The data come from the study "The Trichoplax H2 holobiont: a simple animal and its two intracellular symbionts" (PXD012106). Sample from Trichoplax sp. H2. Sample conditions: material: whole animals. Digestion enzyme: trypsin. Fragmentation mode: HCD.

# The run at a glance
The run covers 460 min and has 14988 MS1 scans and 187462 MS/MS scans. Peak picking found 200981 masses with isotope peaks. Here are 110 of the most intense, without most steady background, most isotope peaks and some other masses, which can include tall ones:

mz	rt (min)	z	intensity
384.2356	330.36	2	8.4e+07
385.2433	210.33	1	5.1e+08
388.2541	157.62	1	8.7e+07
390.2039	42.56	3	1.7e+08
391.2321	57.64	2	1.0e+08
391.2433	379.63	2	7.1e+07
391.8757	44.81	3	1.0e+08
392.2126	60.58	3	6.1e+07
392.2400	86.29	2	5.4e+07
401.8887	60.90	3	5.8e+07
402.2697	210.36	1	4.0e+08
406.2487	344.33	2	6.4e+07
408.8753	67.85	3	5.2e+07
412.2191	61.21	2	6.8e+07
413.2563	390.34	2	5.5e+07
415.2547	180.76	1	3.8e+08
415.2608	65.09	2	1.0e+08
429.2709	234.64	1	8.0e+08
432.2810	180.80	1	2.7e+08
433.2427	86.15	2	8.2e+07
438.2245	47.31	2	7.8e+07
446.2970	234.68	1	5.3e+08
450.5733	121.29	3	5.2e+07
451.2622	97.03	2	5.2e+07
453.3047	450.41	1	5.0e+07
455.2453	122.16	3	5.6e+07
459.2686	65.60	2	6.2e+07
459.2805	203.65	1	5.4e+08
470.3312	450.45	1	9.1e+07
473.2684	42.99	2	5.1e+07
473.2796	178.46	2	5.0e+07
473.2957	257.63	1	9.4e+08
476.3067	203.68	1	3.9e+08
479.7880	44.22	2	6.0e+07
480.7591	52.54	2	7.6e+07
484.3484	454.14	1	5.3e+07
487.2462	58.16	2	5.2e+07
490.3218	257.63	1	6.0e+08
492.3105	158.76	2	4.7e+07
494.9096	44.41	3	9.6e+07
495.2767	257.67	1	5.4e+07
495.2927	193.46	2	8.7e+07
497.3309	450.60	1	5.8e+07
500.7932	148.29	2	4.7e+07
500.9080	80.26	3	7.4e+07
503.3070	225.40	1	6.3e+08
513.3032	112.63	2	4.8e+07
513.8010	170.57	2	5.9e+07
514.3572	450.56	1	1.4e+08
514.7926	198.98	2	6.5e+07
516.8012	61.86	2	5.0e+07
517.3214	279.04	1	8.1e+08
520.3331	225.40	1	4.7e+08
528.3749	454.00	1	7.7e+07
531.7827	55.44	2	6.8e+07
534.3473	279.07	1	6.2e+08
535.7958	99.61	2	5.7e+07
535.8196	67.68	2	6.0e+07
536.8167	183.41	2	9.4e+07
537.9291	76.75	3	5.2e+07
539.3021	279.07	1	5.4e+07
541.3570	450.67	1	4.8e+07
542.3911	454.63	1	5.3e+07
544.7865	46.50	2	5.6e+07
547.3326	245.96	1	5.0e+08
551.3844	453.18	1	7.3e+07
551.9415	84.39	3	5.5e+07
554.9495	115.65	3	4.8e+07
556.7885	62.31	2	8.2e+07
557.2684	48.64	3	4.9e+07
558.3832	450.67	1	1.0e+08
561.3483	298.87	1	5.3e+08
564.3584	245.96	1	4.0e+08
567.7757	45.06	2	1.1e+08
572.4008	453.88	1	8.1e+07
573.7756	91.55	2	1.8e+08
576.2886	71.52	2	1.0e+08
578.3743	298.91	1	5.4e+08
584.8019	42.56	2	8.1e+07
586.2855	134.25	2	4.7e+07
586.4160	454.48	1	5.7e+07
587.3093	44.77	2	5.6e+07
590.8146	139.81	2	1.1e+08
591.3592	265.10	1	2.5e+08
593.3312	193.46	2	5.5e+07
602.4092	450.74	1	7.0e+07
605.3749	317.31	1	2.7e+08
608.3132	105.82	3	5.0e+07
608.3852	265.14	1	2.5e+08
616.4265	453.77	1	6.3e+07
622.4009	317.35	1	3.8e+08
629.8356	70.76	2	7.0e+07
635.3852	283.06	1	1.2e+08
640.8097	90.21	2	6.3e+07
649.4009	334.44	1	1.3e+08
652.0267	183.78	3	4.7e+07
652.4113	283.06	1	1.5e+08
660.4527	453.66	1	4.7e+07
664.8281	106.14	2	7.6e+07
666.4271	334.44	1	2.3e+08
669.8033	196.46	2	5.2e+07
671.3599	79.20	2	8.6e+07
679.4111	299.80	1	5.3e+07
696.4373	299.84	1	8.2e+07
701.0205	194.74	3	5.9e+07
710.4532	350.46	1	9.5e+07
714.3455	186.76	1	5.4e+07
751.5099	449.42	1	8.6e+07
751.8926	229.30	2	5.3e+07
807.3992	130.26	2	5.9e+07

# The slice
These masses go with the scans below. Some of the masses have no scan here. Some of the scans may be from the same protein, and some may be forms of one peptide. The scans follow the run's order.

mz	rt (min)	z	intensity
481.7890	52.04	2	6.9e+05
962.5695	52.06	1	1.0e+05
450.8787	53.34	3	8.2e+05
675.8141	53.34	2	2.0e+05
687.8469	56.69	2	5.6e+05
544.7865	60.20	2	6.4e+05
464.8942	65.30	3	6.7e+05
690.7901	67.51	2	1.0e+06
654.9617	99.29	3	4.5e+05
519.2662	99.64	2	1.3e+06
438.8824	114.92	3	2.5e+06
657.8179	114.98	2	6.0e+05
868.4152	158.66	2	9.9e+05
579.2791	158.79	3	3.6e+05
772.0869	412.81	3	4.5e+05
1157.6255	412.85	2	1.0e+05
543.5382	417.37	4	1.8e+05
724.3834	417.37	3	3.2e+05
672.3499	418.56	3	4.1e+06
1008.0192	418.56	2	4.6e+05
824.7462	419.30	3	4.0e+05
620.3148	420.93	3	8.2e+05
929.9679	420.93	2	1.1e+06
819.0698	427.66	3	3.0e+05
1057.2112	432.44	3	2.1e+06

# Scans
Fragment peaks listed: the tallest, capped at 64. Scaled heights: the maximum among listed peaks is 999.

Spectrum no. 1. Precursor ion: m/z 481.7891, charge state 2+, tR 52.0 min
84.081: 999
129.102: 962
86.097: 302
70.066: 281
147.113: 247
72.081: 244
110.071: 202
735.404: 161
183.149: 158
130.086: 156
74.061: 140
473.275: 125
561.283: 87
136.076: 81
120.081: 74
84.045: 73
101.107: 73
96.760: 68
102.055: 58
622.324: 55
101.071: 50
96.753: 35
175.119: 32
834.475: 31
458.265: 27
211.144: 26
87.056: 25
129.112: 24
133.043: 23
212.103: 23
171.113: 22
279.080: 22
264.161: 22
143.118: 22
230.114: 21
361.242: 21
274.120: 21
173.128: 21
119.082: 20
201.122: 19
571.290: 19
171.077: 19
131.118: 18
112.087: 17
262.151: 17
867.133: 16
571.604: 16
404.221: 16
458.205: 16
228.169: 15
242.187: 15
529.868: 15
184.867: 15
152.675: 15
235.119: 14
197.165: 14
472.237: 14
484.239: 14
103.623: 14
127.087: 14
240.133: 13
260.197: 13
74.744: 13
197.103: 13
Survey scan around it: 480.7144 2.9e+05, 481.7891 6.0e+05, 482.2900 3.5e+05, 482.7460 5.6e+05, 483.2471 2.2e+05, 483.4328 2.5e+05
Matched peaks:
- 84.081: immonium K-NH3
- 129.102: y1-H2O
- 86.097: immonium L/I
- 147.113: y1
- 72.081: immonium V
- 735.404: y6
- 130.086: y1-NH3
- 74.061: immonium T
- 473.275: precursor-NH3^2
- 101.107: a1
- 622.324: y5
- 834.475: y7
- 211.144: b2-NH3
- 133.043: immonium C(cam)
- 361.242: y3
- 228.169: b2
- 242.187: y2-H2O
- 260.197: y2
Interpretation: KVIC[Carbamidomethyl]TTLK - very strong, 99%
From: Uncharacterized protein (TRIADDRAFT_25747, B3RY05, Trichoplax adhaerens)

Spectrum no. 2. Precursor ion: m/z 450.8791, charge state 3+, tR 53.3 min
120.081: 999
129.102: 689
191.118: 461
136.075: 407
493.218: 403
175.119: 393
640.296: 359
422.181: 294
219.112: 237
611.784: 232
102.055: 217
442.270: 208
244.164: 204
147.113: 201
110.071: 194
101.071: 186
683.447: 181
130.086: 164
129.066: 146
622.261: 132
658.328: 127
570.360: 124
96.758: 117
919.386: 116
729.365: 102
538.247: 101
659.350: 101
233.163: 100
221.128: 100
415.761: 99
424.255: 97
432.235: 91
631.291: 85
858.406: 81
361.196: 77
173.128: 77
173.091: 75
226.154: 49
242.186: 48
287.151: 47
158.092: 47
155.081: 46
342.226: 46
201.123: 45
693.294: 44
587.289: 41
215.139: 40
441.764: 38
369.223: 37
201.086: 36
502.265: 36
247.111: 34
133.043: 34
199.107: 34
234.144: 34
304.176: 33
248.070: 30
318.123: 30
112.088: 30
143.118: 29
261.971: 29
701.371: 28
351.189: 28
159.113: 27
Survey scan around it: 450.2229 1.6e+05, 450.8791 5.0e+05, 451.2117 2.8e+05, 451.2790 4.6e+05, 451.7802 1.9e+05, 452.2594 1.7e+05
Matched peaks:
- 120.081: immonium F
- 493.218: y4
- 175.119: y1
- 640.296: y11^2
- 422.181: y3
- 611.784: y10^2
- 102.055: immonium E
- 101.071: a2
- 129.066: b2
- 622.261: y5
- 658.328: b6
- 919.386: y8
- 729.365: b7
- 538.247: y9^2
- 432.235: b4
- 631.291: y11-H2O^2
- 858.406: b8
- 361.196: int. GFR
- 173.091: int. EA-CO
- 158.092: y1-NH3
- 693.294: y6
- 201.086: int. EA
- 247.111: y4^2
- 133.043: immonium C(cam)
- 304.176: int. FR
- 248.070: int. SC[Carbamidomethyl]
- 318.123: y2-NH3
- 112.088: immonium R-NH3
- 701.371: a7
Interpretation: AGFRPEAEASC[Carbamidomethyl]R - very strong, 99%
From: DEP domain-containing mTOR-interacting protein (TRIADDRAFT_58260, B3S1B0, Trichoplax adhaerens)

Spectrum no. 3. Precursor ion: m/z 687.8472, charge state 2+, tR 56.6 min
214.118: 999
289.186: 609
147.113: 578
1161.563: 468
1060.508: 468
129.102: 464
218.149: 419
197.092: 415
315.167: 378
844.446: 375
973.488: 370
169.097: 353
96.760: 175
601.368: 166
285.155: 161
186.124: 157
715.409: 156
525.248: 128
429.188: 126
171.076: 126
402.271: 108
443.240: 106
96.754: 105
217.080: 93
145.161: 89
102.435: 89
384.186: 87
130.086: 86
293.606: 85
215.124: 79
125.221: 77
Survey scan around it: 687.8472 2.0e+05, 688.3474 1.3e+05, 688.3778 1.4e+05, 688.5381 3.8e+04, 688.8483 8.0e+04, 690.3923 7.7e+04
Matched peaks:
- 214.118: b2
- 289.186: y3
- 147.113: y1
- 1161.563: y11
- 1060.508: y10
- 129.102: y1-H2O
- 218.149: y2
- 197.092: b2-NH3
- 315.167: b3
- 844.446: y8
- 973.488: y9
- 601.368: y6
- 186.124: a2
- 715.409: y7
- 402.271: y4
- 217.080: int. SE
- 384.186: b4-H2O
- 130.086: y1-NH3
- 215.124: b2 M+1
Interpretation: VNTSEENAQIAAK - very strong, 99%
From: Acetyl-coenzyme A transporter 1 (TRIADDRAFT_26229, B3RZ95, Trichoplax adhaerens)

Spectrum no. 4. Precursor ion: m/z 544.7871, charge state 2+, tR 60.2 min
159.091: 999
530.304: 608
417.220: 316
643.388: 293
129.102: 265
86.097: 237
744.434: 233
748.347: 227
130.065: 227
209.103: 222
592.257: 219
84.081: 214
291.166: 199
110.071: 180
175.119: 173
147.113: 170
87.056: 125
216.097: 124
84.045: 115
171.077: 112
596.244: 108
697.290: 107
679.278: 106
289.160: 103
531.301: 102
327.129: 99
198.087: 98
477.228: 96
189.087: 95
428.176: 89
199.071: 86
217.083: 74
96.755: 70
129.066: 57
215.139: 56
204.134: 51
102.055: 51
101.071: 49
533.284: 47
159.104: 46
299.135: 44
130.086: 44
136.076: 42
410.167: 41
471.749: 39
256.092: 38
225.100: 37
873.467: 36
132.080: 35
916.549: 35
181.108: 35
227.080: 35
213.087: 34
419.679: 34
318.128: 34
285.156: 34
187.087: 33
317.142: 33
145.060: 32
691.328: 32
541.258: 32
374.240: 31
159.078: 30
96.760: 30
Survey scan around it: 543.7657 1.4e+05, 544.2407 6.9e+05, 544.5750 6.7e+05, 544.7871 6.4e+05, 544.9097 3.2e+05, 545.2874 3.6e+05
Matched peaks:
- 530.304: y4
- 417.220: y3
- 643.388: y5
- 86.097: immonium L/I
- 744.434: y6
- 175.119: y1
- 87.056: immonium N
- 216.097: b3
- 84.045: immonium E-H2O
- 289.160: y2
- 327.129: b4-H2O
- 198.087: b3-H2O
- 428.176: b5-H2O
- 129.066: b2
- 102.055: immonium E
- 101.071: a2
- 471.749: y8-H2O^2
- 318.128: int. SET
- 541.258: b6-H2O
Interpretation: AGSETIIQNR - very strong, 99%
From: DEP domain-containing mTOR-interacting protein (TRIADDRAFT_58260, B3S1B0, Trichoplax adhaerens)
Probably co-isolated: HAADSNTWGVDGESGK (3+), giving y1 147.113, y2 204.134, b2 209.103, y3 291.166, y5 477.228, y6 592.257, b6 596.244, y7 691.328, b7 697.290, y8 748.347

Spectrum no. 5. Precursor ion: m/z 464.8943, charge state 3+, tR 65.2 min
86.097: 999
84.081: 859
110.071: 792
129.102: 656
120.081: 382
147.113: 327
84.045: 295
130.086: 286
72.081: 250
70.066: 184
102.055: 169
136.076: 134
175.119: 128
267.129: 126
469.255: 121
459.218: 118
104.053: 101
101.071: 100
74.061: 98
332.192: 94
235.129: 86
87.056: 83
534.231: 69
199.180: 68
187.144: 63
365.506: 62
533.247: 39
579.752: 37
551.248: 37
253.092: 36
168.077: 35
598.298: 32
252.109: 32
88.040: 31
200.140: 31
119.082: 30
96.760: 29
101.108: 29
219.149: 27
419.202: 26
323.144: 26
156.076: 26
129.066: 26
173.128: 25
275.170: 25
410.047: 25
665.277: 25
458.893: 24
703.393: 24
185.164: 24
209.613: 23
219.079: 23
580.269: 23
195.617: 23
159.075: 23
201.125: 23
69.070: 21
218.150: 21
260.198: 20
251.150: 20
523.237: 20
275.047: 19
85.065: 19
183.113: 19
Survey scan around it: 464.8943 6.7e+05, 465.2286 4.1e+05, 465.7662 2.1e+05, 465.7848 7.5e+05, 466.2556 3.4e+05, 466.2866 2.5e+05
Matched peaks:
- 86.097: immonium L/I
- 84.081: immonium K-NH3
- 110.071: immonium H
- 129.102: y1-H2O
- 147.113: y1
- 84.045: immonium E-H2O
- 130.086: y1-NH3
- 102.055: immonium E
- 267.129: b5-H2O^2
- 469.255: y5
- 459.218: precursor-NH3^3
- 104.053: immonium M
- 101.071: a1
- 74.061: y1^2
- 332.192: y4
- 235.129: y5^2
- 534.231: b5-NH3
- 365.506: y10^3
- 533.247: b5-H2O
- 579.752: b11-NH3^2
- 551.248: b5
- 253.092: int. HD
- 168.077: b2-H2O
- 598.298: y6
- 252.109: int. HGG
- 88.040: immonium D
- 200.140: y2-H2O
- 101.108: immonium K
- 419.202: b4-NH3
- 323.144: int. HGGA
- 129.066: int. GA
- 275.170: y3
- 665.277: b6-NH3
- 458.893: precursor-H2O^3
- 209.613: b4-H2O^2
- 201.125: y2-NH3
- 218.150: y2
- 251.150: int. IH
Interpretation: QGIHDMLEHGGAK - very strong, 99%
From: Uncharacterized protein (TRIADDRAFT_25747, B3RY05, Trichoplax adhaerens)

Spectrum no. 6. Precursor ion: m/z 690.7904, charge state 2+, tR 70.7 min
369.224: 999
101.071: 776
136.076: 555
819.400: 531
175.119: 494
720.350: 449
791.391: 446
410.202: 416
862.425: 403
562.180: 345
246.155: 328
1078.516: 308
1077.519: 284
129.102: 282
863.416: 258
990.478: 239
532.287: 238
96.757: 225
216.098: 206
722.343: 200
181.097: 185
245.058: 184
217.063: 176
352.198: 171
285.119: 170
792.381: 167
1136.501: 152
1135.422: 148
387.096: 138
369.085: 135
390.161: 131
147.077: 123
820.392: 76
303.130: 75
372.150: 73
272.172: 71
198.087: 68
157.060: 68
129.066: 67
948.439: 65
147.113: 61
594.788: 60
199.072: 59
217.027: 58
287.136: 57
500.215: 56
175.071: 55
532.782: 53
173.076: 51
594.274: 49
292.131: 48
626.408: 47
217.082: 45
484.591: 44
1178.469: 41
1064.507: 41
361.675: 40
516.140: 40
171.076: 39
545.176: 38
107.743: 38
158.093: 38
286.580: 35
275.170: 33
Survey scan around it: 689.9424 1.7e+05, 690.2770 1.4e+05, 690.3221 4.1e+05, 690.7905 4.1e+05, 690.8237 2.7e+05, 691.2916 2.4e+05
Matched peaks: nothing assigned
Interpretation: no confident match

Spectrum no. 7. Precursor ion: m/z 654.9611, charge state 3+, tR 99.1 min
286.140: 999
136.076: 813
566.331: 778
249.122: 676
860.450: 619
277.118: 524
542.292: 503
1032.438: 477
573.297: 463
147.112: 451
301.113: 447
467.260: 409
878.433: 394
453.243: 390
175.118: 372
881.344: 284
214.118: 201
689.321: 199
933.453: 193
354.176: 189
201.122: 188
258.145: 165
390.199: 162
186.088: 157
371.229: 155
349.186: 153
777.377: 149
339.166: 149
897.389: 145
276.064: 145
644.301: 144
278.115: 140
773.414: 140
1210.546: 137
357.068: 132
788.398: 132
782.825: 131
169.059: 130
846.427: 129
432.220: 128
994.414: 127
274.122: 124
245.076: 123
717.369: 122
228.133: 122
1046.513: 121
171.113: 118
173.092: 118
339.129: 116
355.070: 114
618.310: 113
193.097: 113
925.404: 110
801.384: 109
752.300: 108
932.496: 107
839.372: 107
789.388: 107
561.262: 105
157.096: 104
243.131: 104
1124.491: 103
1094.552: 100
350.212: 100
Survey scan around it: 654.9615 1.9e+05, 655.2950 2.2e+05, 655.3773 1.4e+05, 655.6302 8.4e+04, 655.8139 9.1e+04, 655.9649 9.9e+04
Matched peaks:
- 286.140: b3
- 860.450: y8
- 573.297: y5
- 147.112: y1
- 301.113: int. NDA
- 258.145: a3
- 773.414: y7
- 782.825: y14^2
- 1046.513: y10
- 171.113: b2
- 925.404: y17^2
- 839.372: y15^2
Interpretation: IGDLC[Carbamidomethyl]DENDASSISHTTK - very strong, 99%
From: DEP domain-containing mTOR-interacting protein (TRIADDRAFT_58260, B3S1B0, Trichoplax adhaerens)

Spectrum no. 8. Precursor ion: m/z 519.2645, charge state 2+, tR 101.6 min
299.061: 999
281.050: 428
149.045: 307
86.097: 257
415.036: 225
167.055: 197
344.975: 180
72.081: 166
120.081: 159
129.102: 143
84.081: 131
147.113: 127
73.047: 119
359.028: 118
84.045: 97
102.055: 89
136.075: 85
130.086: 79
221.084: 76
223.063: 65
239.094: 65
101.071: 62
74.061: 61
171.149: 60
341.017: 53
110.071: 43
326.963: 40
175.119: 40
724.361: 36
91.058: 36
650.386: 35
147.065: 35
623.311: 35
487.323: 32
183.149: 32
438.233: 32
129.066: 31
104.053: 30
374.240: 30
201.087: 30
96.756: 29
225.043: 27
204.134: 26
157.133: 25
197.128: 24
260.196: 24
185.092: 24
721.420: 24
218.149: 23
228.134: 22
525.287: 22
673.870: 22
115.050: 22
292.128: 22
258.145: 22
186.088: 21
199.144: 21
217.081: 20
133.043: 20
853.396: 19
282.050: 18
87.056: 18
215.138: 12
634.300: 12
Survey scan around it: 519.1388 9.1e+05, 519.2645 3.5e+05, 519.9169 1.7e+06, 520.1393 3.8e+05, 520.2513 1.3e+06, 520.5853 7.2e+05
Matched peaks:
- 86.097: immonium L/I
- 129.102: y1-H2O
- 84.081: immonium K-NH3
- 147.113: y1
- 136.075: immonium Y
- 130.086: y1-NH3
- 650.386: y5
- 487.323: y4
- 374.240: y3
- 260.196: y2
- 721.420: y6
- 115.050: b2
- 87.056: a2
Interpretation: GGSDAYINIK - strong, 90%
From: Uncharacterized protein (TRIADDRAFT_25747, B3RY05, Trichoplax adhaerens)
Probably co-isolated: VVQC[Carbamidomethyl]FAETGQYQK (3+), giving b2 199.144, y3 438.233, y5 623.311, b5 634.300, y6 724.361

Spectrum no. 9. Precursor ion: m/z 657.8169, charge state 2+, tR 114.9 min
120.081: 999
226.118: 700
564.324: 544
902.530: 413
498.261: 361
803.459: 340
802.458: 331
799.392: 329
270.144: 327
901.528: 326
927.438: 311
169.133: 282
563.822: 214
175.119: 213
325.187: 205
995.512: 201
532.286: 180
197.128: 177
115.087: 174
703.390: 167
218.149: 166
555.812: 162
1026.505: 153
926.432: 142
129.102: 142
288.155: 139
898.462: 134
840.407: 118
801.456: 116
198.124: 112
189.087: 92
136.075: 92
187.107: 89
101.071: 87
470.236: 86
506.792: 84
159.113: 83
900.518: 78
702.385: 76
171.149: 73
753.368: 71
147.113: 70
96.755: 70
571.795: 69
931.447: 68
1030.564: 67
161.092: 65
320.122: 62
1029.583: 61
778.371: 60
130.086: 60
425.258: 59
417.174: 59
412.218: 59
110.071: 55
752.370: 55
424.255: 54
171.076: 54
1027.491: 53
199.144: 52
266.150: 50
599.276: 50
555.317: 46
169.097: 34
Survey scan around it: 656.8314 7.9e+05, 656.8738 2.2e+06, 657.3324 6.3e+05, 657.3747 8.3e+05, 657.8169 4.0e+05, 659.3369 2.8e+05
Matched peaks:
- 120.081: immonium F
- 498.261: y9^2
- 799.392: y7
- 995.512: y9
- 218.149: y2
- 129.102: y1-H2O
- 898.462: y8
- 470.236: y4
- 147.113: y1
- 571.795: y10^2
- 320.122: b3
- 130.086: y1-NH3
- 417.174: b4
- 110.071: immonium H
- 599.276: y5
Interpretation: GDFPVSIEHDAK - very strong, 99%
From: Uncharacterized protein (TRIADDRAFT_25747, B3RY05, Trichoplax adhaerens)

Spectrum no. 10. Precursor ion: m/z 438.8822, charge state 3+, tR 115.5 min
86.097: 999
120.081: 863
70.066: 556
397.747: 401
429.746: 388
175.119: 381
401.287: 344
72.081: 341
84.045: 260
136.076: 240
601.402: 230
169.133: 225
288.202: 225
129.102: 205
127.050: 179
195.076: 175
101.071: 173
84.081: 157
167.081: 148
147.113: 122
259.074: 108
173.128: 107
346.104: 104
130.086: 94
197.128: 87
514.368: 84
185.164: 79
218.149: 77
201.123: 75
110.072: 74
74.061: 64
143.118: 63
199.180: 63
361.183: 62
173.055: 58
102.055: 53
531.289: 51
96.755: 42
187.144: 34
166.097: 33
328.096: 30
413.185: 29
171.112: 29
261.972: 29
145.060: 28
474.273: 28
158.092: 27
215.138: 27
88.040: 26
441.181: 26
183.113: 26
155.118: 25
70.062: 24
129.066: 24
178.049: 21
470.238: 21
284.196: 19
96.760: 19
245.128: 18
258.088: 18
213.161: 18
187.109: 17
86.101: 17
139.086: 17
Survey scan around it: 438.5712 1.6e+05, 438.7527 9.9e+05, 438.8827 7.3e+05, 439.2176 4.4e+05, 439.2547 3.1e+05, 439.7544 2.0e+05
Same neutral mass as scan 9, in a different charge state. The peaks in common include scan 9's y1, y2 and y4.
Matched peaks:
- 86.097: immonium L/I
- 120.081: immonium F
- 70.066: immonium P
- 72.081: immonium V
- 84.045: immonium E-H2O
- 129.102: y1-H2O
- 84.081: immonium K-NH3
- 147.113: y1
- 130.086: y1-NH3
- 218.149: y2
- 201.123: y2-NH3
- 110.072: immonium H
- 74.061: y1^2
- 173.055: b2
- 102.055: immonium E
- 145.060: a2
- 88.040: immonium D
- 470.238: y4
Interpretation: GDFPVSIEHDAK - moderate, 75%
From: Uncharacterized protein (TRIADDRAFT_25747, B3RY05, Trichoplax adhaerens), if the peptide is right

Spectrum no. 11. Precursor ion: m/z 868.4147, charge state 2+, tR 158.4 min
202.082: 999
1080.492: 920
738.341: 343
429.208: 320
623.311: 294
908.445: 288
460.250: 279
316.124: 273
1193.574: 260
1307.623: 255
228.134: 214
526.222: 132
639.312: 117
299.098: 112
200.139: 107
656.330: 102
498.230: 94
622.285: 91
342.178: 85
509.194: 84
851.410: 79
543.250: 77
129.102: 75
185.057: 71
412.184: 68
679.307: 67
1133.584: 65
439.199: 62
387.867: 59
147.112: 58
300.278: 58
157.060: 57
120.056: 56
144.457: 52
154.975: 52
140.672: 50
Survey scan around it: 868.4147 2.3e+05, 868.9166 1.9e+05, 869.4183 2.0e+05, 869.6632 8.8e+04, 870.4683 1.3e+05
Matched peaks:
- 202.082: b2
- 1080.492: y10
- 738.341: y6
- 429.208: b4
- 623.311: y5
- 908.445: y8
- 460.250: y4
- 316.124: b3
- 1193.574: y11
- 1307.623: y12
- 228.134: int. NL
- 526.222: b5-NH3
- 639.312: b6-NH3
- 299.098: b3-NH3
- 200.139: int. NL-CO
- 656.330: b6
- 342.178: int. NLN
- 543.250: b5
- 129.102: y1-H2O
- 185.057: b2-NH3
- 412.184: b4-NH3
- 147.112: y1
Interpretation: NSNLNIGDGIDYGQQK - very strong, 99%
From: Uncharacterized protein (TRIADDRAFT_25747, B3RY05, Trichoplax adhaerens)

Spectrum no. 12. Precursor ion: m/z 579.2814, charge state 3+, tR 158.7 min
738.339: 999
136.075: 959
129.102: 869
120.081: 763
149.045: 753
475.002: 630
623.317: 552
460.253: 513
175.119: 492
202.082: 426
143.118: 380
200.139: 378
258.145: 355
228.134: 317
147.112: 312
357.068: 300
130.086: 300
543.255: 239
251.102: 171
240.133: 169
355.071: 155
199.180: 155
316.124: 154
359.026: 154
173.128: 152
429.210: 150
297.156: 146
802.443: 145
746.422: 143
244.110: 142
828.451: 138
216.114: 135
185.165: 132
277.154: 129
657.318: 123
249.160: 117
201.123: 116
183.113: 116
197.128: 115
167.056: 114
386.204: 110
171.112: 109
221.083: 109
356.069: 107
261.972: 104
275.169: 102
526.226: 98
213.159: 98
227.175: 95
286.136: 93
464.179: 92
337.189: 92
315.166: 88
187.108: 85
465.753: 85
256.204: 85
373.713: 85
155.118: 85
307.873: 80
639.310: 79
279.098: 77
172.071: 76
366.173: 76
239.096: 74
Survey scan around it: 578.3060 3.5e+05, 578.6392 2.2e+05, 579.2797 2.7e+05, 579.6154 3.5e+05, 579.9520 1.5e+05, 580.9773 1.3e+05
The same neutral mass as scan 11, in a different charge state and at about the same time. Recurring here: that scan's b2, b3, b4, b5, y1, y4, y5 and y6.
Matched peaks:
- 738.339: y6
- 136.075: immonium Y
- 129.102: y1-H2O
- 623.317: y5
- 460.253: y4
- 202.082: b2
- 258.145: y2-NH3
- 147.112: y1
- 130.086: y1-NH3
- 543.255: b5
- 316.124: b3
- 429.210: b4
- 297.156: int. SNL-H2O
- 386.204: y3-NH3
- 275.169: y2
- 526.226: b5-NH3
- 464.179: int. DYGQ
- 315.166: int. SNL
- 639.310: b6-NH3
Interpretation: NSNLNIGDGIDYGQQK - very strong, 99%
From: Uncharacterized protein (TRIADDRAFT_25747, B3RY05, Trichoplax adhaerens)

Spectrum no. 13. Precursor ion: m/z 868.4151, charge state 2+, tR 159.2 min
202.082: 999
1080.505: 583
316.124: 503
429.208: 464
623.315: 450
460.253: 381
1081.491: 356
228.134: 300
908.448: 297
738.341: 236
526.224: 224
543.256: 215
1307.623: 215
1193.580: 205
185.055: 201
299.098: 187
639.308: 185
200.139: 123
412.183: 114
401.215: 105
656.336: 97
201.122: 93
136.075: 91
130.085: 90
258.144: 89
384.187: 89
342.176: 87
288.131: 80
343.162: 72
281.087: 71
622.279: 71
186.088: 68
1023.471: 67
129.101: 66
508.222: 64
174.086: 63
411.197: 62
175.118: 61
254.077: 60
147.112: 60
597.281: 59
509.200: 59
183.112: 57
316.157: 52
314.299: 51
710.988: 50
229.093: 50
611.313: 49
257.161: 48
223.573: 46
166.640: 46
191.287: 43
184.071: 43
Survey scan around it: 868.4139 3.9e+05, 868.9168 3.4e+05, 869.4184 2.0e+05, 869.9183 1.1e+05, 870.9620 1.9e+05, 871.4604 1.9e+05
Same precursor as scan 11. Recurring here: that scan's y1, y4, y5, y6, y8, y10, y11 and y12.
Matched peaks:
- 202.082: b2
- 1080.505: y10
- 316.124: b3
- 429.208: b4
- 623.315: y5
- 460.253: y4
- 228.134: int. NL
- 908.448: y8
- 738.341: y6
- 526.224: b5-NH3
- 543.256: b5
- 1307.623: y12
- 1193.580: y11
- 185.055: b2-NH3
- 299.098: b3-NH3
- 639.308: b6-NH3
- 200.139: int. NL-CO
- 412.183: b4-NH3
- 401.215: a4
- 656.336: b6
- 136.075: immonium Y
- 130.085: y1-NH3
- 258.144: y2-NH3
- 342.176: int. NLN
- 288.131: a3
- 343.162: int. IGDG
- 186.088: int. GQ
- 1023.471: y9
- 129.101: y1-H2O
- 174.086: a2
- 411.197: b4-H2O
- 147.112: y1
- 257.161: y2-H2O
- 184.071: b2-H2O
Interpretation: NSNLNIGDGIDYGQQK - very strong, 99%
From: Uncharacterized protein (TRIADDRAFT_25747, B3RY05, Trichoplax adhaerens)

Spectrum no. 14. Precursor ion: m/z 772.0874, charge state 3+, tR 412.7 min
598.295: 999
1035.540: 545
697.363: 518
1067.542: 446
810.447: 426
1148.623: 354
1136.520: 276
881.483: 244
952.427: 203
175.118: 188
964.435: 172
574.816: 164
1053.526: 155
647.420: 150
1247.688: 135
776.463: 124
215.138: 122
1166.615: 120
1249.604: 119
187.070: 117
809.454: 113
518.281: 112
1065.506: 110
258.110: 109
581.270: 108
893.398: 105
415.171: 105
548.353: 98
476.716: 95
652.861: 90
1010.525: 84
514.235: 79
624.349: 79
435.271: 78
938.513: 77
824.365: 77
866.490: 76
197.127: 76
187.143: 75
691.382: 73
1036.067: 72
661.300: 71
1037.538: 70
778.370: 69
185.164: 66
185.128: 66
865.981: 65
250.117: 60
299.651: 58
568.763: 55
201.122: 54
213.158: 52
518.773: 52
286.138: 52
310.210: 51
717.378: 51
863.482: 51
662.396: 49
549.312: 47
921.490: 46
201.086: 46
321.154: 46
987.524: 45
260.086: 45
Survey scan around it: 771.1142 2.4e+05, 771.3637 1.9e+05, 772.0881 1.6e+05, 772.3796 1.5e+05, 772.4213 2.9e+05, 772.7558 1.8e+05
Matched peaks:
- 598.295: y4
- 1035.540: b10
- 697.363: y5
- 1067.542: y9
- 810.447: y6
- 1148.623: b11
- 881.483: y7
- 175.118: y1
- 574.816: b11^2
- 647.420: b6
- 1247.688: b12
- 776.463: b7
- 1166.615: y10
- 187.070: int. GE
- 581.270: y4-NH3
- 548.353: b5
- 652.861: b13^2
- 1010.525: y8
- 624.349: b12^2
- 435.271: b4
- 197.127: int. VP
- 185.164: int. LV-CO
- 185.128: b2
- 299.651: y4^2
- 213.158: int. LV
- 286.138: int. GDL
- 310.210: int. LVP
- 717.378: b14^2
- 201.086: int. EA
- 321.154: y2-NH3
- 260.086: int. SGD
Interpretation: ALLHLVESGDLVGEALVPYYR - very strong, 99%
From: Uncharacterized protein (TRIADDRAFT_25747, B3RY05, Trichoplax adhaerens)
Probably co-isolated: NYHVFYQILTAADDQMKEK (3+), giving b3 415.171, b4 514.235, y6 778.370, b6 824.365, y7 893.398, b7 952.427, y8 964.435, b8 1065.506, y10 1136.520, y11 1249.604

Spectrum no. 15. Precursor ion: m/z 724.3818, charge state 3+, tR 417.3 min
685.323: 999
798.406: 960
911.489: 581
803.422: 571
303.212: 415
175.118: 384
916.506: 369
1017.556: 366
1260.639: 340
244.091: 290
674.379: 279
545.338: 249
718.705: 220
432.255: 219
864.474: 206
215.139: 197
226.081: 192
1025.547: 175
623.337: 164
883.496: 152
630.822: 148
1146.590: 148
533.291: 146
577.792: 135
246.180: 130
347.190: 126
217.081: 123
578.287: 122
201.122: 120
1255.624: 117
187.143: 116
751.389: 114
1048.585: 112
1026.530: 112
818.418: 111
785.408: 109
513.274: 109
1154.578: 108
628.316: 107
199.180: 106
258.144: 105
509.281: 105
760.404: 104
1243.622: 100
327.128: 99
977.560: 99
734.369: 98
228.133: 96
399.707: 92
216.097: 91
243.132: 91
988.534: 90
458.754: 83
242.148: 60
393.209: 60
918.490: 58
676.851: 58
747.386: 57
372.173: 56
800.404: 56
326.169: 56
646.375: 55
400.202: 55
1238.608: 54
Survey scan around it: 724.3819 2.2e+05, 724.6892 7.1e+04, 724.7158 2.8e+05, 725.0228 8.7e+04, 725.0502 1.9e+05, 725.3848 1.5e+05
Matched peaks:
- 685.323: b6
- 798.406: b7
- 911.489: b8
- 803.422: y6
- 303.212: y2
- 175.118: y1
- 916.506: y7
- 1017.556: y8
- 1260.639: y10
- 244.091: int. EN
- 674.379: y5
- 545.338: y4
- 718.705: precursor-NH3^3
- 432.255: y3
- 215.139: int. TL
- 226.081: int. EN-H2O
- 883.496: a8
- 630.822: y10^2
- 1146.590: y9
- 577.792: b10^2
- 1255.624: b11
- 187.143: int. TL-CO
- 785.408: y6-H2O
- 513.274: b4
- 1154.578: b10
- 628.316: b11^2
- 258.144: int. EK
- 509.281: y8^2
- 1243.622: y10-NH3
- 228.133: int. NI
- 399.707: b7^2
- 216.097: int. EN-CO
- 243.132: int. LE
- 458.754: y7^2
- 393.209: y6-H2O^2
- 372.173: int. LEE
- 1238.608: b11-NH3
Interpretation: RENIGDLINETLEELEKR - very strong, 99%
From: Uncharacterized protein (TRIADDRAFT_25747, B3RY05, Trichoplax adhaerens)

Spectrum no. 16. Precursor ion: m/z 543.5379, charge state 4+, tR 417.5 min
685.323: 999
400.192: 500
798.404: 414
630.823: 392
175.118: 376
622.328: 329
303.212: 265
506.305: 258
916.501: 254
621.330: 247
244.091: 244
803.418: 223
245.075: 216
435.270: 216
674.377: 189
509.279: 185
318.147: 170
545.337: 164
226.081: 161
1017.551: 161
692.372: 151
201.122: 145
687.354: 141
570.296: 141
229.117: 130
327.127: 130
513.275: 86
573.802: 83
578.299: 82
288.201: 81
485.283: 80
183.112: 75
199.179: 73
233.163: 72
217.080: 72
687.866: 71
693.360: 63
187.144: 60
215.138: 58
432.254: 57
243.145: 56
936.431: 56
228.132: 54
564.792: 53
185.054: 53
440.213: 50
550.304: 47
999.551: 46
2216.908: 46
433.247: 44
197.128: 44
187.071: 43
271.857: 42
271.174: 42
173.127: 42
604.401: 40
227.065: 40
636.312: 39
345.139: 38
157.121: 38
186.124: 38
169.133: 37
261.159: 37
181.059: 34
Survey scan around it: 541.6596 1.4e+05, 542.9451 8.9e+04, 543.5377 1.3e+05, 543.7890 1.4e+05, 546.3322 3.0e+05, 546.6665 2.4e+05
Same neutral mass as scan 15, in a different charge state and at about the same time. Recurring here: that scan's y3, y4, y5, y6, y7, y8, y8^2 and y10^2.
Matched peaks:
- 685.323: b6
- 400.192: b3
- 798.404: b7
- 630.823: y10^2
- 175.118: y1
- 303.212: y2
- 916.501: y7
- 244.091: int. EN
- 803.418: y6
- 674.377: y5
- 509.279: y8^2
- 545.337: y4
- 226.081: int. EN-H2O
- 1017.551: y8
- 201.122: int. DL-CO
- 687.354: y11^2
- 570.296: b5
- 229.117: int. DL
- 327.127: int. NET-H2O
- 513.275: b4
- 573.802: y9^2
- 485.283: a4
- 187.144: int. TL-CO
- 215.138: int. TL
- 432.254: y3
- 228.132: int. NI
- 564.792: y9-H2O^2
- 999.551: y8-H2O
- 197.128: int. TL-H2O
- 345.139: int. NET
Interpretation: RENIGDLINETLEELEKR - very strong, 99%
From: Uncharacterized protein (TRIADDRAFT_25747, B3RY05, Trichoplax adhaerens)

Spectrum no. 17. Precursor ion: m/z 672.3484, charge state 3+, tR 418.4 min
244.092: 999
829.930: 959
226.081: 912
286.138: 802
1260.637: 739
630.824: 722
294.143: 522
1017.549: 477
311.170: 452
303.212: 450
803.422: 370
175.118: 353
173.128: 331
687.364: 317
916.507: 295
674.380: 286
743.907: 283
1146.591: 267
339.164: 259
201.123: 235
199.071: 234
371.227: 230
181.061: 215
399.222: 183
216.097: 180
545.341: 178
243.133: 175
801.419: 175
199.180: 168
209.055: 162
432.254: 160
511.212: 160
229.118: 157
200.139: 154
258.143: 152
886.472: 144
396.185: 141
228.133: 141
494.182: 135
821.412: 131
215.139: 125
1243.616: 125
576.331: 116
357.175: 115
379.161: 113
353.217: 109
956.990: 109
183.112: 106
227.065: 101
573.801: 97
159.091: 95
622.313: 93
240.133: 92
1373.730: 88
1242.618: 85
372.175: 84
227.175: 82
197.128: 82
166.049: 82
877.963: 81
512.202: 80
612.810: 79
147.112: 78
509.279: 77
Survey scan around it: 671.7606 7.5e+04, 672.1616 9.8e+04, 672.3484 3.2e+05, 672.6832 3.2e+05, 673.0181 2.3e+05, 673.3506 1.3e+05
Relative to scan 16, this peptide measures about 156.10 Da lighter. Shared peaks include that scan's y5, y6, y7, y8, y8^2, y9^2, y10^2 and y11^2. Moved by the same mass: that scan's b3 to 244.092 (b2 here), b4 to 357.175 (b3 here).
Matched peaks:
- 244.092: b2
- 829.930: y14^2
- 226.081: b2-H2O
- 286.138: int. IGD
- 1260.637: y10
- 630.824: y10^2
- 1017.549: y8
- 303.212: y2
- 803.422: y6
- 175.118: y1
- 687.364: y11^2
- 916.507: y7
- 674.380: y5
- 743.907: y12^2
- 1146.591: y9
- 339.164: b3-H2O
- 201.123: int. DL-CO
- 371.227: int. LEK
- 399.222: int. IGDL
- 216.097: a2
- 545.341: y4
- 243.133: int. LE
- 801.419: y13^2
- 199.180: int. LI-CO
- 432.254: y3
- 511.212: b5-H2O
- 229.118: int. DL
- 200.139: int. NI-CO
- 258.143: int. EK
- 886.472: y15^2
- 396.185: b4-H2O
- 228.133: int. NI
- 821.412: y14-NH3^2
- 215.139: int. TL
- 1243.616: y10-NH3
- 357.175: b3
- 353.217: int. LEK-H2O
- 227.065: b2-NH3
- 573.801: y9^2
- 622.313: y10-NH3^2
- 240.133: int. EK-H2O
- 1373.730: y11
- 1242.618: y10-H2O
- 372.175: int. LEE
- 227.175: int. LI
- 197.128: int. TL-H2O
- 877.963: y15-NH3^2
- 512.202: b5-NH3
- 509.279: y8^2
Interpretation: ENIGDLINETLEELEKR - very strong, 99%
From: Uncharacterized protein (TRIADDRAFT_25747, B3RY05, Trichoplax adhaerens)

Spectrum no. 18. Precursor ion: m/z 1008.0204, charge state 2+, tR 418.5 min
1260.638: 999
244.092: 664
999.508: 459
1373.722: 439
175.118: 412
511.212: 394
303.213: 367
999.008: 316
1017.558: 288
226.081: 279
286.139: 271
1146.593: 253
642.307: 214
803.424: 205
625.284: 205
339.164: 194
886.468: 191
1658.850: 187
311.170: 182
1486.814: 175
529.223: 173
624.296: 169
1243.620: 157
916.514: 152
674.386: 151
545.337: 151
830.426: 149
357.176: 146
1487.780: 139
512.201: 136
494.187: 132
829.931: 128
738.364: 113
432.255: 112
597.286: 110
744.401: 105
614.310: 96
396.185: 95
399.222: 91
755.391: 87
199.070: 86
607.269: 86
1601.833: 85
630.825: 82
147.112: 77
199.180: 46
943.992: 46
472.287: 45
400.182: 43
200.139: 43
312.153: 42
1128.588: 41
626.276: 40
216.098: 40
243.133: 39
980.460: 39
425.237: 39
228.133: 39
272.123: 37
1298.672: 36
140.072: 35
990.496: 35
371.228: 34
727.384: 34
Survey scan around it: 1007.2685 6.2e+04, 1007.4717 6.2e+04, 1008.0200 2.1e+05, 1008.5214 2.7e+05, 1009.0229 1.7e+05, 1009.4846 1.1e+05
The same neutral mass as scan 17, in a different charge state and at about the same time. The peaks in common include scan 17's y7, y8, y9, y10, y10^2, y11, y14^2 and y15^2.
Matched peaks:
- 1260.638: y10
- 244.092: b2
- 999.508: precursor-NH3^2
- 1373.722: y11
- 175.118: y1
- 511.212: b5-H2O
- 303.213: y2
- 999.008: precursor-H2O^2
- 1017.558: y8
- 226.081: b2-H2O
- 286.139: int. IGD
- 1146.593: y9
- 642.307: b6
- 803.424: y6
- 625.284: b6-NH3
- 339.164: b3-H2O
- 886.468: y15^2
- 1658.850: y14
- 1486.814: y12
- 529.223: b5
- 624.296: b6-H2O
- 1243.620: y10-NH3
- 916.514: y7
- 674.386: y5
- 545.337: y4
- 830.426: y14^2 M+1
- 357.176: b3
- 512.201: b5-NH3
- 829.931: y14^2
- 738.364: b7-NH3
- 432.255: y3
- 614.310: a6
- 396.185: b4-H2O
- 399.222: int. IGDL
- 755.391: b7
- 1601.833: y13
- 630.825: y10^2
- 400.182: int. NIGD
- 200.139: int. NI-CO
- 1128.588: y9-H2O
- 216.098: a2
- 243.133: int. LE
- 980.460: b9-H2O
- 228.133: int. NI
- 371.228: int. LEK
Interpretation: ENIGDLINETLEELEKR - very strong, 99%
From: Uncharacterized protein (TRIADDRAFT_25747, B3RY05, Trichoplax adhaerens)

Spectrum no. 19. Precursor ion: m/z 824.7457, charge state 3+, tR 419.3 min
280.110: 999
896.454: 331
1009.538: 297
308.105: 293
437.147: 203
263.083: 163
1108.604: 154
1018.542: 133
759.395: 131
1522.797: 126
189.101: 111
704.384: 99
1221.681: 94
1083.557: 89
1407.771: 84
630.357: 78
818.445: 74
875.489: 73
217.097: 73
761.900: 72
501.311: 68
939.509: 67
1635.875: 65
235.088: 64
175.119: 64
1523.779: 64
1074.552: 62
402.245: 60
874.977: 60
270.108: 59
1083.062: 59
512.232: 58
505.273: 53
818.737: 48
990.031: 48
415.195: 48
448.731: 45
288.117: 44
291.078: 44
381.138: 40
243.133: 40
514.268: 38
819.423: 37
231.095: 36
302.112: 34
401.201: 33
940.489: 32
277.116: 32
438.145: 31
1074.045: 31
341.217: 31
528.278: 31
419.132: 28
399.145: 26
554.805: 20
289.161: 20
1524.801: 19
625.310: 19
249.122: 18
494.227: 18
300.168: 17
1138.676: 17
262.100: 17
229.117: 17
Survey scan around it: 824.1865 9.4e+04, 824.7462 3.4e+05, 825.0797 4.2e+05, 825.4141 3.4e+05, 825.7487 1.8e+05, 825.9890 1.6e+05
Matched peaks:
- 280.110: a2
- 896.454: y7
- 1009.538: y8
- 308.105: b2
- 437.147: b3
- 1108.604: y9
- 1018.542: y17^2
- 759.395: y6
- 1522.797: y12
- 704.384: y11^2
- 1221.681: y10
- 1083.557: y18^2 M+1
- 1407.771: y11
- 630.357: y5
- 818.445: y13^2
- 761.900: y12^2
- 501.311: y4
- 939.509: y15^2
- 1635.875: y13
- 175.119: y1
- 1074.552: y18-NH3^2
- 402.245: y3
- 874.977: y14^2
- 270.108: int. EGT-H2O
- 1083.062: y18^2
- 505.273: y8^2
- 818.737: precursor-H2O^3
- 990.031: y16^2
- 415.195: int. IDW
- 448.731: y7^2
- 288.117: int. EGT
- 243.133: int. EL
- 514.268: int. DWLV
- 231.095: int. TE
- 302.112: int. DW
- 401.201: int. GTEL
- 277.116: int. FE
- 1074.045: y18-H2O^2
- 528.278: int. LIDW
- 419.132: b3-H2O
- 554.805: y9^2
- 289.161: y2
- 249.122: int. FE-CO
- 300.168: int. WL
- 229.117: int. ID
Interpretation: C[Carbamidomethyl]FEGTELIDWLVLHEEVLNR - very strong, 99%
From: DEP domain-containing mTOR-interacting protein (TRIADDRAFT_58260, B3S1B0, Trichoplax adhaerens)

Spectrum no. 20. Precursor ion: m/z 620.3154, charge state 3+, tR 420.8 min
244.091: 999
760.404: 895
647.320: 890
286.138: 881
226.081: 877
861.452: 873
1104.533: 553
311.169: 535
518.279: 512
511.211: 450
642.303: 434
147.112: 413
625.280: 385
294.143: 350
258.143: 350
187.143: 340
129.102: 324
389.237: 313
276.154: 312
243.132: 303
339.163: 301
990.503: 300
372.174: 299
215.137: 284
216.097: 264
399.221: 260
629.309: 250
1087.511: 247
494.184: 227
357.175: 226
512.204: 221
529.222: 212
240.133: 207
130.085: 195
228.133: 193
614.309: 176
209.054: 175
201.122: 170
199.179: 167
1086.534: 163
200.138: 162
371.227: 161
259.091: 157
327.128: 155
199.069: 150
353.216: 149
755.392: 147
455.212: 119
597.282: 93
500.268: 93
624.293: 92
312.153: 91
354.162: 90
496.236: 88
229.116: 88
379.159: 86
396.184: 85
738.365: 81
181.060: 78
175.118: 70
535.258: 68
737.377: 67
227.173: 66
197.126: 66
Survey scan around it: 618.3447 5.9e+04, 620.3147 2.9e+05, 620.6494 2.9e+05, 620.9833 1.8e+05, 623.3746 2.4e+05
Against scan 17, the neutral mass is about 156.10 Da lighter. The peaks in common include that scan's b2 and b3. Moved by the same mass: that scan's y2 to 147.112 (y1 here), y3 to 276.154 (y2 here), y4 to 389.237 (y3 here), y5 to 518.279 (y4 here), y6 to 647.320 (y5 here).
Matched peaks:
- 244.091: b2
- 760.404: y6
- 647.320: y5
- 286.138: int. IGD
- 226.081: b2-H2O
- 861.452: y7
- 1104.533: y9
- 518.279: y4
- 511.211: b5-H2O
- 642.303: b6
- 147.112: y1
- 625.280: b6-NH3
- 258.143: y2-H2O
- 187.143: int. TL-CO
- 129.102: y1-H2O
- 389.237: y3
- 276.154: y2
- 243.132: int. LE
- 339.163: b3-H2O
- 372.174: int. LEE
- 215.137: int. TL
- 216.097: a2
- 399.221: int. IGDL
- 629.309: y5-H2O
- 1087.511: y9-NH3
- 357.175: b3
- 529.222: b5
- 130.085: y1-NH3
- 228.133: int. NI
- 614.309: precursor-H2O^3
- 201.122: int. DL-CO
- 199.179: int. LI-CO
- 1086.534: y9-H2O
- 200.138: int. NI-CO
- 371.227: y3-H2O
- 259.091: int. EE
- 755.392: b7
- 500.268: y4-H2O
- 624.293: b6-H2O
- 354.162: int. LEE-H2O
- 229.116: int. DL
- 396.184: b4-H2O
- 738.365: b7-NH3
- 737.377: b7-H2O
- 227.173: int. LI
- 197.126: int. TL-H2O
Interpretation: ENIGDLINETLEELEK - very strong, 99%
From: Uncharacterized protein (TRIADDRAFT_25747, B3RY05, Trichoplax adhaerens)

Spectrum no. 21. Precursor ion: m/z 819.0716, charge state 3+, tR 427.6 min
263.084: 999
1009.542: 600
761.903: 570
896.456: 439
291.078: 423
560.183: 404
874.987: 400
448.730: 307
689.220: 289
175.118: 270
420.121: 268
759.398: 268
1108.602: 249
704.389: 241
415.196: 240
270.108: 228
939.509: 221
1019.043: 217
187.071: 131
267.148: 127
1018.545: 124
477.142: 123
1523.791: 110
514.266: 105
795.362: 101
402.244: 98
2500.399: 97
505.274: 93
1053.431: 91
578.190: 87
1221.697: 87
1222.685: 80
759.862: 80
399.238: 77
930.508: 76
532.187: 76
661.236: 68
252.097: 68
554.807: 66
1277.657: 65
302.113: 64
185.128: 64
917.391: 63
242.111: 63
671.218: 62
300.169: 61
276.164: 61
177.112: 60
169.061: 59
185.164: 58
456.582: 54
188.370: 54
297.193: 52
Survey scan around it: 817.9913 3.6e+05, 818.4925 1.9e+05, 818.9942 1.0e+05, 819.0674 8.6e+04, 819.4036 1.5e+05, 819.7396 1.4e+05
Relative to scan 19, the neutral mass is about 17.02 Da lighter. Shared peaks include scan 19's y9, y9^2, y10, y11^2, y12^2, y14^2, y15^2 and y17^2. Shifted by that mass: that scan's b2 to 291.078, b3 to 420.121.
Matched peaks:
- 263.084: a2
- 1009.542: y8
- 761.903: y12^2
- 896.456: y7
- 291.078: b2
- 560.183: b5-H2O
- 874.987: y14^2
- 448.730: y7^2
- 689.220: b6-H2O
- 175.118: y1
- 420.121: b3
- 759.398: y6
- 1108.602: y9
- 704.389: y11^2
- 415.196: int. IDW
- 939.509: y15^2
- 1019.043: y17^2 M+1
- 187.071: int. EG
- 1018.545: y17^2
- 477.142: b4
- 514.266: int. DWLV
- 402.244: y3
- 505.274: y8^2
- 578.190: b5
- 1221.697: y10
- 399.238: int. WLV
- 930.508: y15-H2O^2
- 554.807: y9^2
- 302.113: int. DW
- 300.169: int. WL
- 169.061: int. EG-H2O
Interpretation: C[Pyro-carbamidomethyl]FEGTELIDWLVLHEEVLNR - moderate, 75%
From: DEP domain-containing mTOR-interacting protein (TRIADDRAFT_58260, B3S1B0, Trichoplax adhaerens), if the peptide is right

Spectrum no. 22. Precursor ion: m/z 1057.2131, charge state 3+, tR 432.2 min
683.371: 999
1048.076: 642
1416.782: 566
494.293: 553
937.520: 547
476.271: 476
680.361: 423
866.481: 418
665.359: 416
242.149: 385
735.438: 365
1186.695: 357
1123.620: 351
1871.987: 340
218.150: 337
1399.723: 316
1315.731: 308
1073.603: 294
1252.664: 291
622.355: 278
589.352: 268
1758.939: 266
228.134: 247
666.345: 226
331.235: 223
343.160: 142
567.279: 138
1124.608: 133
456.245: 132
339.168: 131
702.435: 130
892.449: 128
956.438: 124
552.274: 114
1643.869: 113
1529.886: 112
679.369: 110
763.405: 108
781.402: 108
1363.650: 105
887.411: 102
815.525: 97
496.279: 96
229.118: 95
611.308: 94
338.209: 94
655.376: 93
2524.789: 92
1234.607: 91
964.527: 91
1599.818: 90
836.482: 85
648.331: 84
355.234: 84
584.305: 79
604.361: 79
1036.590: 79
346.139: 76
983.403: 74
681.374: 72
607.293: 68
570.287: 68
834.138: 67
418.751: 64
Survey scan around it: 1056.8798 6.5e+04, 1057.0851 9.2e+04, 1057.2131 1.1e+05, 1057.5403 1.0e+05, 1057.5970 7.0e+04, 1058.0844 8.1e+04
Matched peaks: nothing assigned
Interpretation: no confident match
Seems to contain ions of: QILDNLTEIEELLLSLEK (2+), giving b2 242.149, b3 355.234, y4 476.271, b5 584.305, y5 589.352, y6 702.435, y7 815.525, y9 1073.603, y10 1186.695, y11 1315.731, y12 1416.782, y15 1758.939

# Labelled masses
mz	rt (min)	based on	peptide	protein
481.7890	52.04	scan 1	KVIC[Carbamidomethyl]TTLK	Uncharacterized protein (B3RY05)
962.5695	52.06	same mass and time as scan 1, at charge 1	KVIC[Carbamidomethyl]TTLK	Uncharacterized protein (B3RY05)
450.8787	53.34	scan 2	AGFRPEAEASC[Carbamidomethyl]R	DEP domain-containing mTOR-interacting protein (B3S1B0)
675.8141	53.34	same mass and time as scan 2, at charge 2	AGFRPEAEASC[Carbamidomethyl]R	DEP domain-containing mTOR-interacting protein (B3S1B0)
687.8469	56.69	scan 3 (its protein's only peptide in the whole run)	VNTSEENAQIAAK	Acetyl-coenzyme A transporter 1 (B3RZ95) (rests on one peptide)
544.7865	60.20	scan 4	AGSETIIQNR	DEP domain-containing mTOR-interacting protein (B3S1B0)
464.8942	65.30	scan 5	QGIHDMLEHGGAK	Uncharacterized protein (B3RY05)
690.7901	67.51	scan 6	unknown	-
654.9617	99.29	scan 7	IGDLC[Carbamidomethyl]DENDASSISHTTK	DEP domain-containing mTOR-interacting protein (B3S1B0)
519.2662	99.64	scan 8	GGSDAYINIK	Uncharacterized protein (B3RY05)
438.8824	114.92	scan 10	GDFPVSIEHDAK (uncertain)	Uncharacterized protein (B3RY05), if the peptide is right
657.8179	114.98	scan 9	GDFPVSIEHDAK	Uncharacterized protein (B3RY05)
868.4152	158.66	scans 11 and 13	NSNLNIGDGIDYGQQK	Uncharacterized protein (B3RY05)
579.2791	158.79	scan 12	NSNLNIGDGIDYGQQK	Uncharacterized protein (B3RY05)
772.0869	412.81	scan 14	ALLHLVESGDLVGEALVPYYR	Uncharacterized protein (B3RY05)
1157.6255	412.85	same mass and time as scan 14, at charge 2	ALLHLVESGDLVGEALVPYYR	Uncharacterized protein (B3RY05)
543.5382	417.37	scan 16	RENIGDLINETLEELEKR	Uncharacterized protein (B3RY05)
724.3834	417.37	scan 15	RENIGDLINETLEELEKR	Uncharacterized protein (B3RY05)
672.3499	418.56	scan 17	ENIGDLINETLEELEKR	Uncharacterized protein (B3RY05)
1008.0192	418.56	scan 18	ENIGDLINETLEELEKR	Uncharacterized protein (B3RY05)
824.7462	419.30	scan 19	C[Carbamidomethyl]FEGTELIDWLVLHEEVLNR	DEP domain-containing mTOR-interacting protein (B3S1B0)
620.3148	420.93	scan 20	ENIGDLINETLEELEK	Uncharacterized protein (B3RY05)
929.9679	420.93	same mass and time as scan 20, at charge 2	ENIGDLINETLEELEK	Uncharacterized protein (B3RY05)
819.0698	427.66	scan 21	C[Pyro-carbamidomethyl]FEGTELIDWLVLHEEVLNR (uncertain)	DEP domain-containing mTOR-interacting protein (B3S1B0), if the peptide is right
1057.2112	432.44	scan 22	unknown	-

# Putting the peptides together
- Scans 1, 5, 8, 9, 11, 12, 13, 14, 15, 16, 17, 18 and 20: 9 peptides of Uncharacterized protein (TRIADDRAFT_25747, B3RY05, Trichoplax adhaerens). These scans cover residues 58-69, 108-120, 142-170 and 181-224 of its 236 residues. Scan 10 may belong here too.
- Scans 2, 4, 7 and 19: 4 peptides of DEP domain-containing mTOR-interacting protein (TRIADDRAFT_58260, B3S1B0, Trichoplax adhaerens). These scans cover residues 33-42, 52-71, 169-180 and 215-232 of its 366 residues. Scan 21 may belong here too.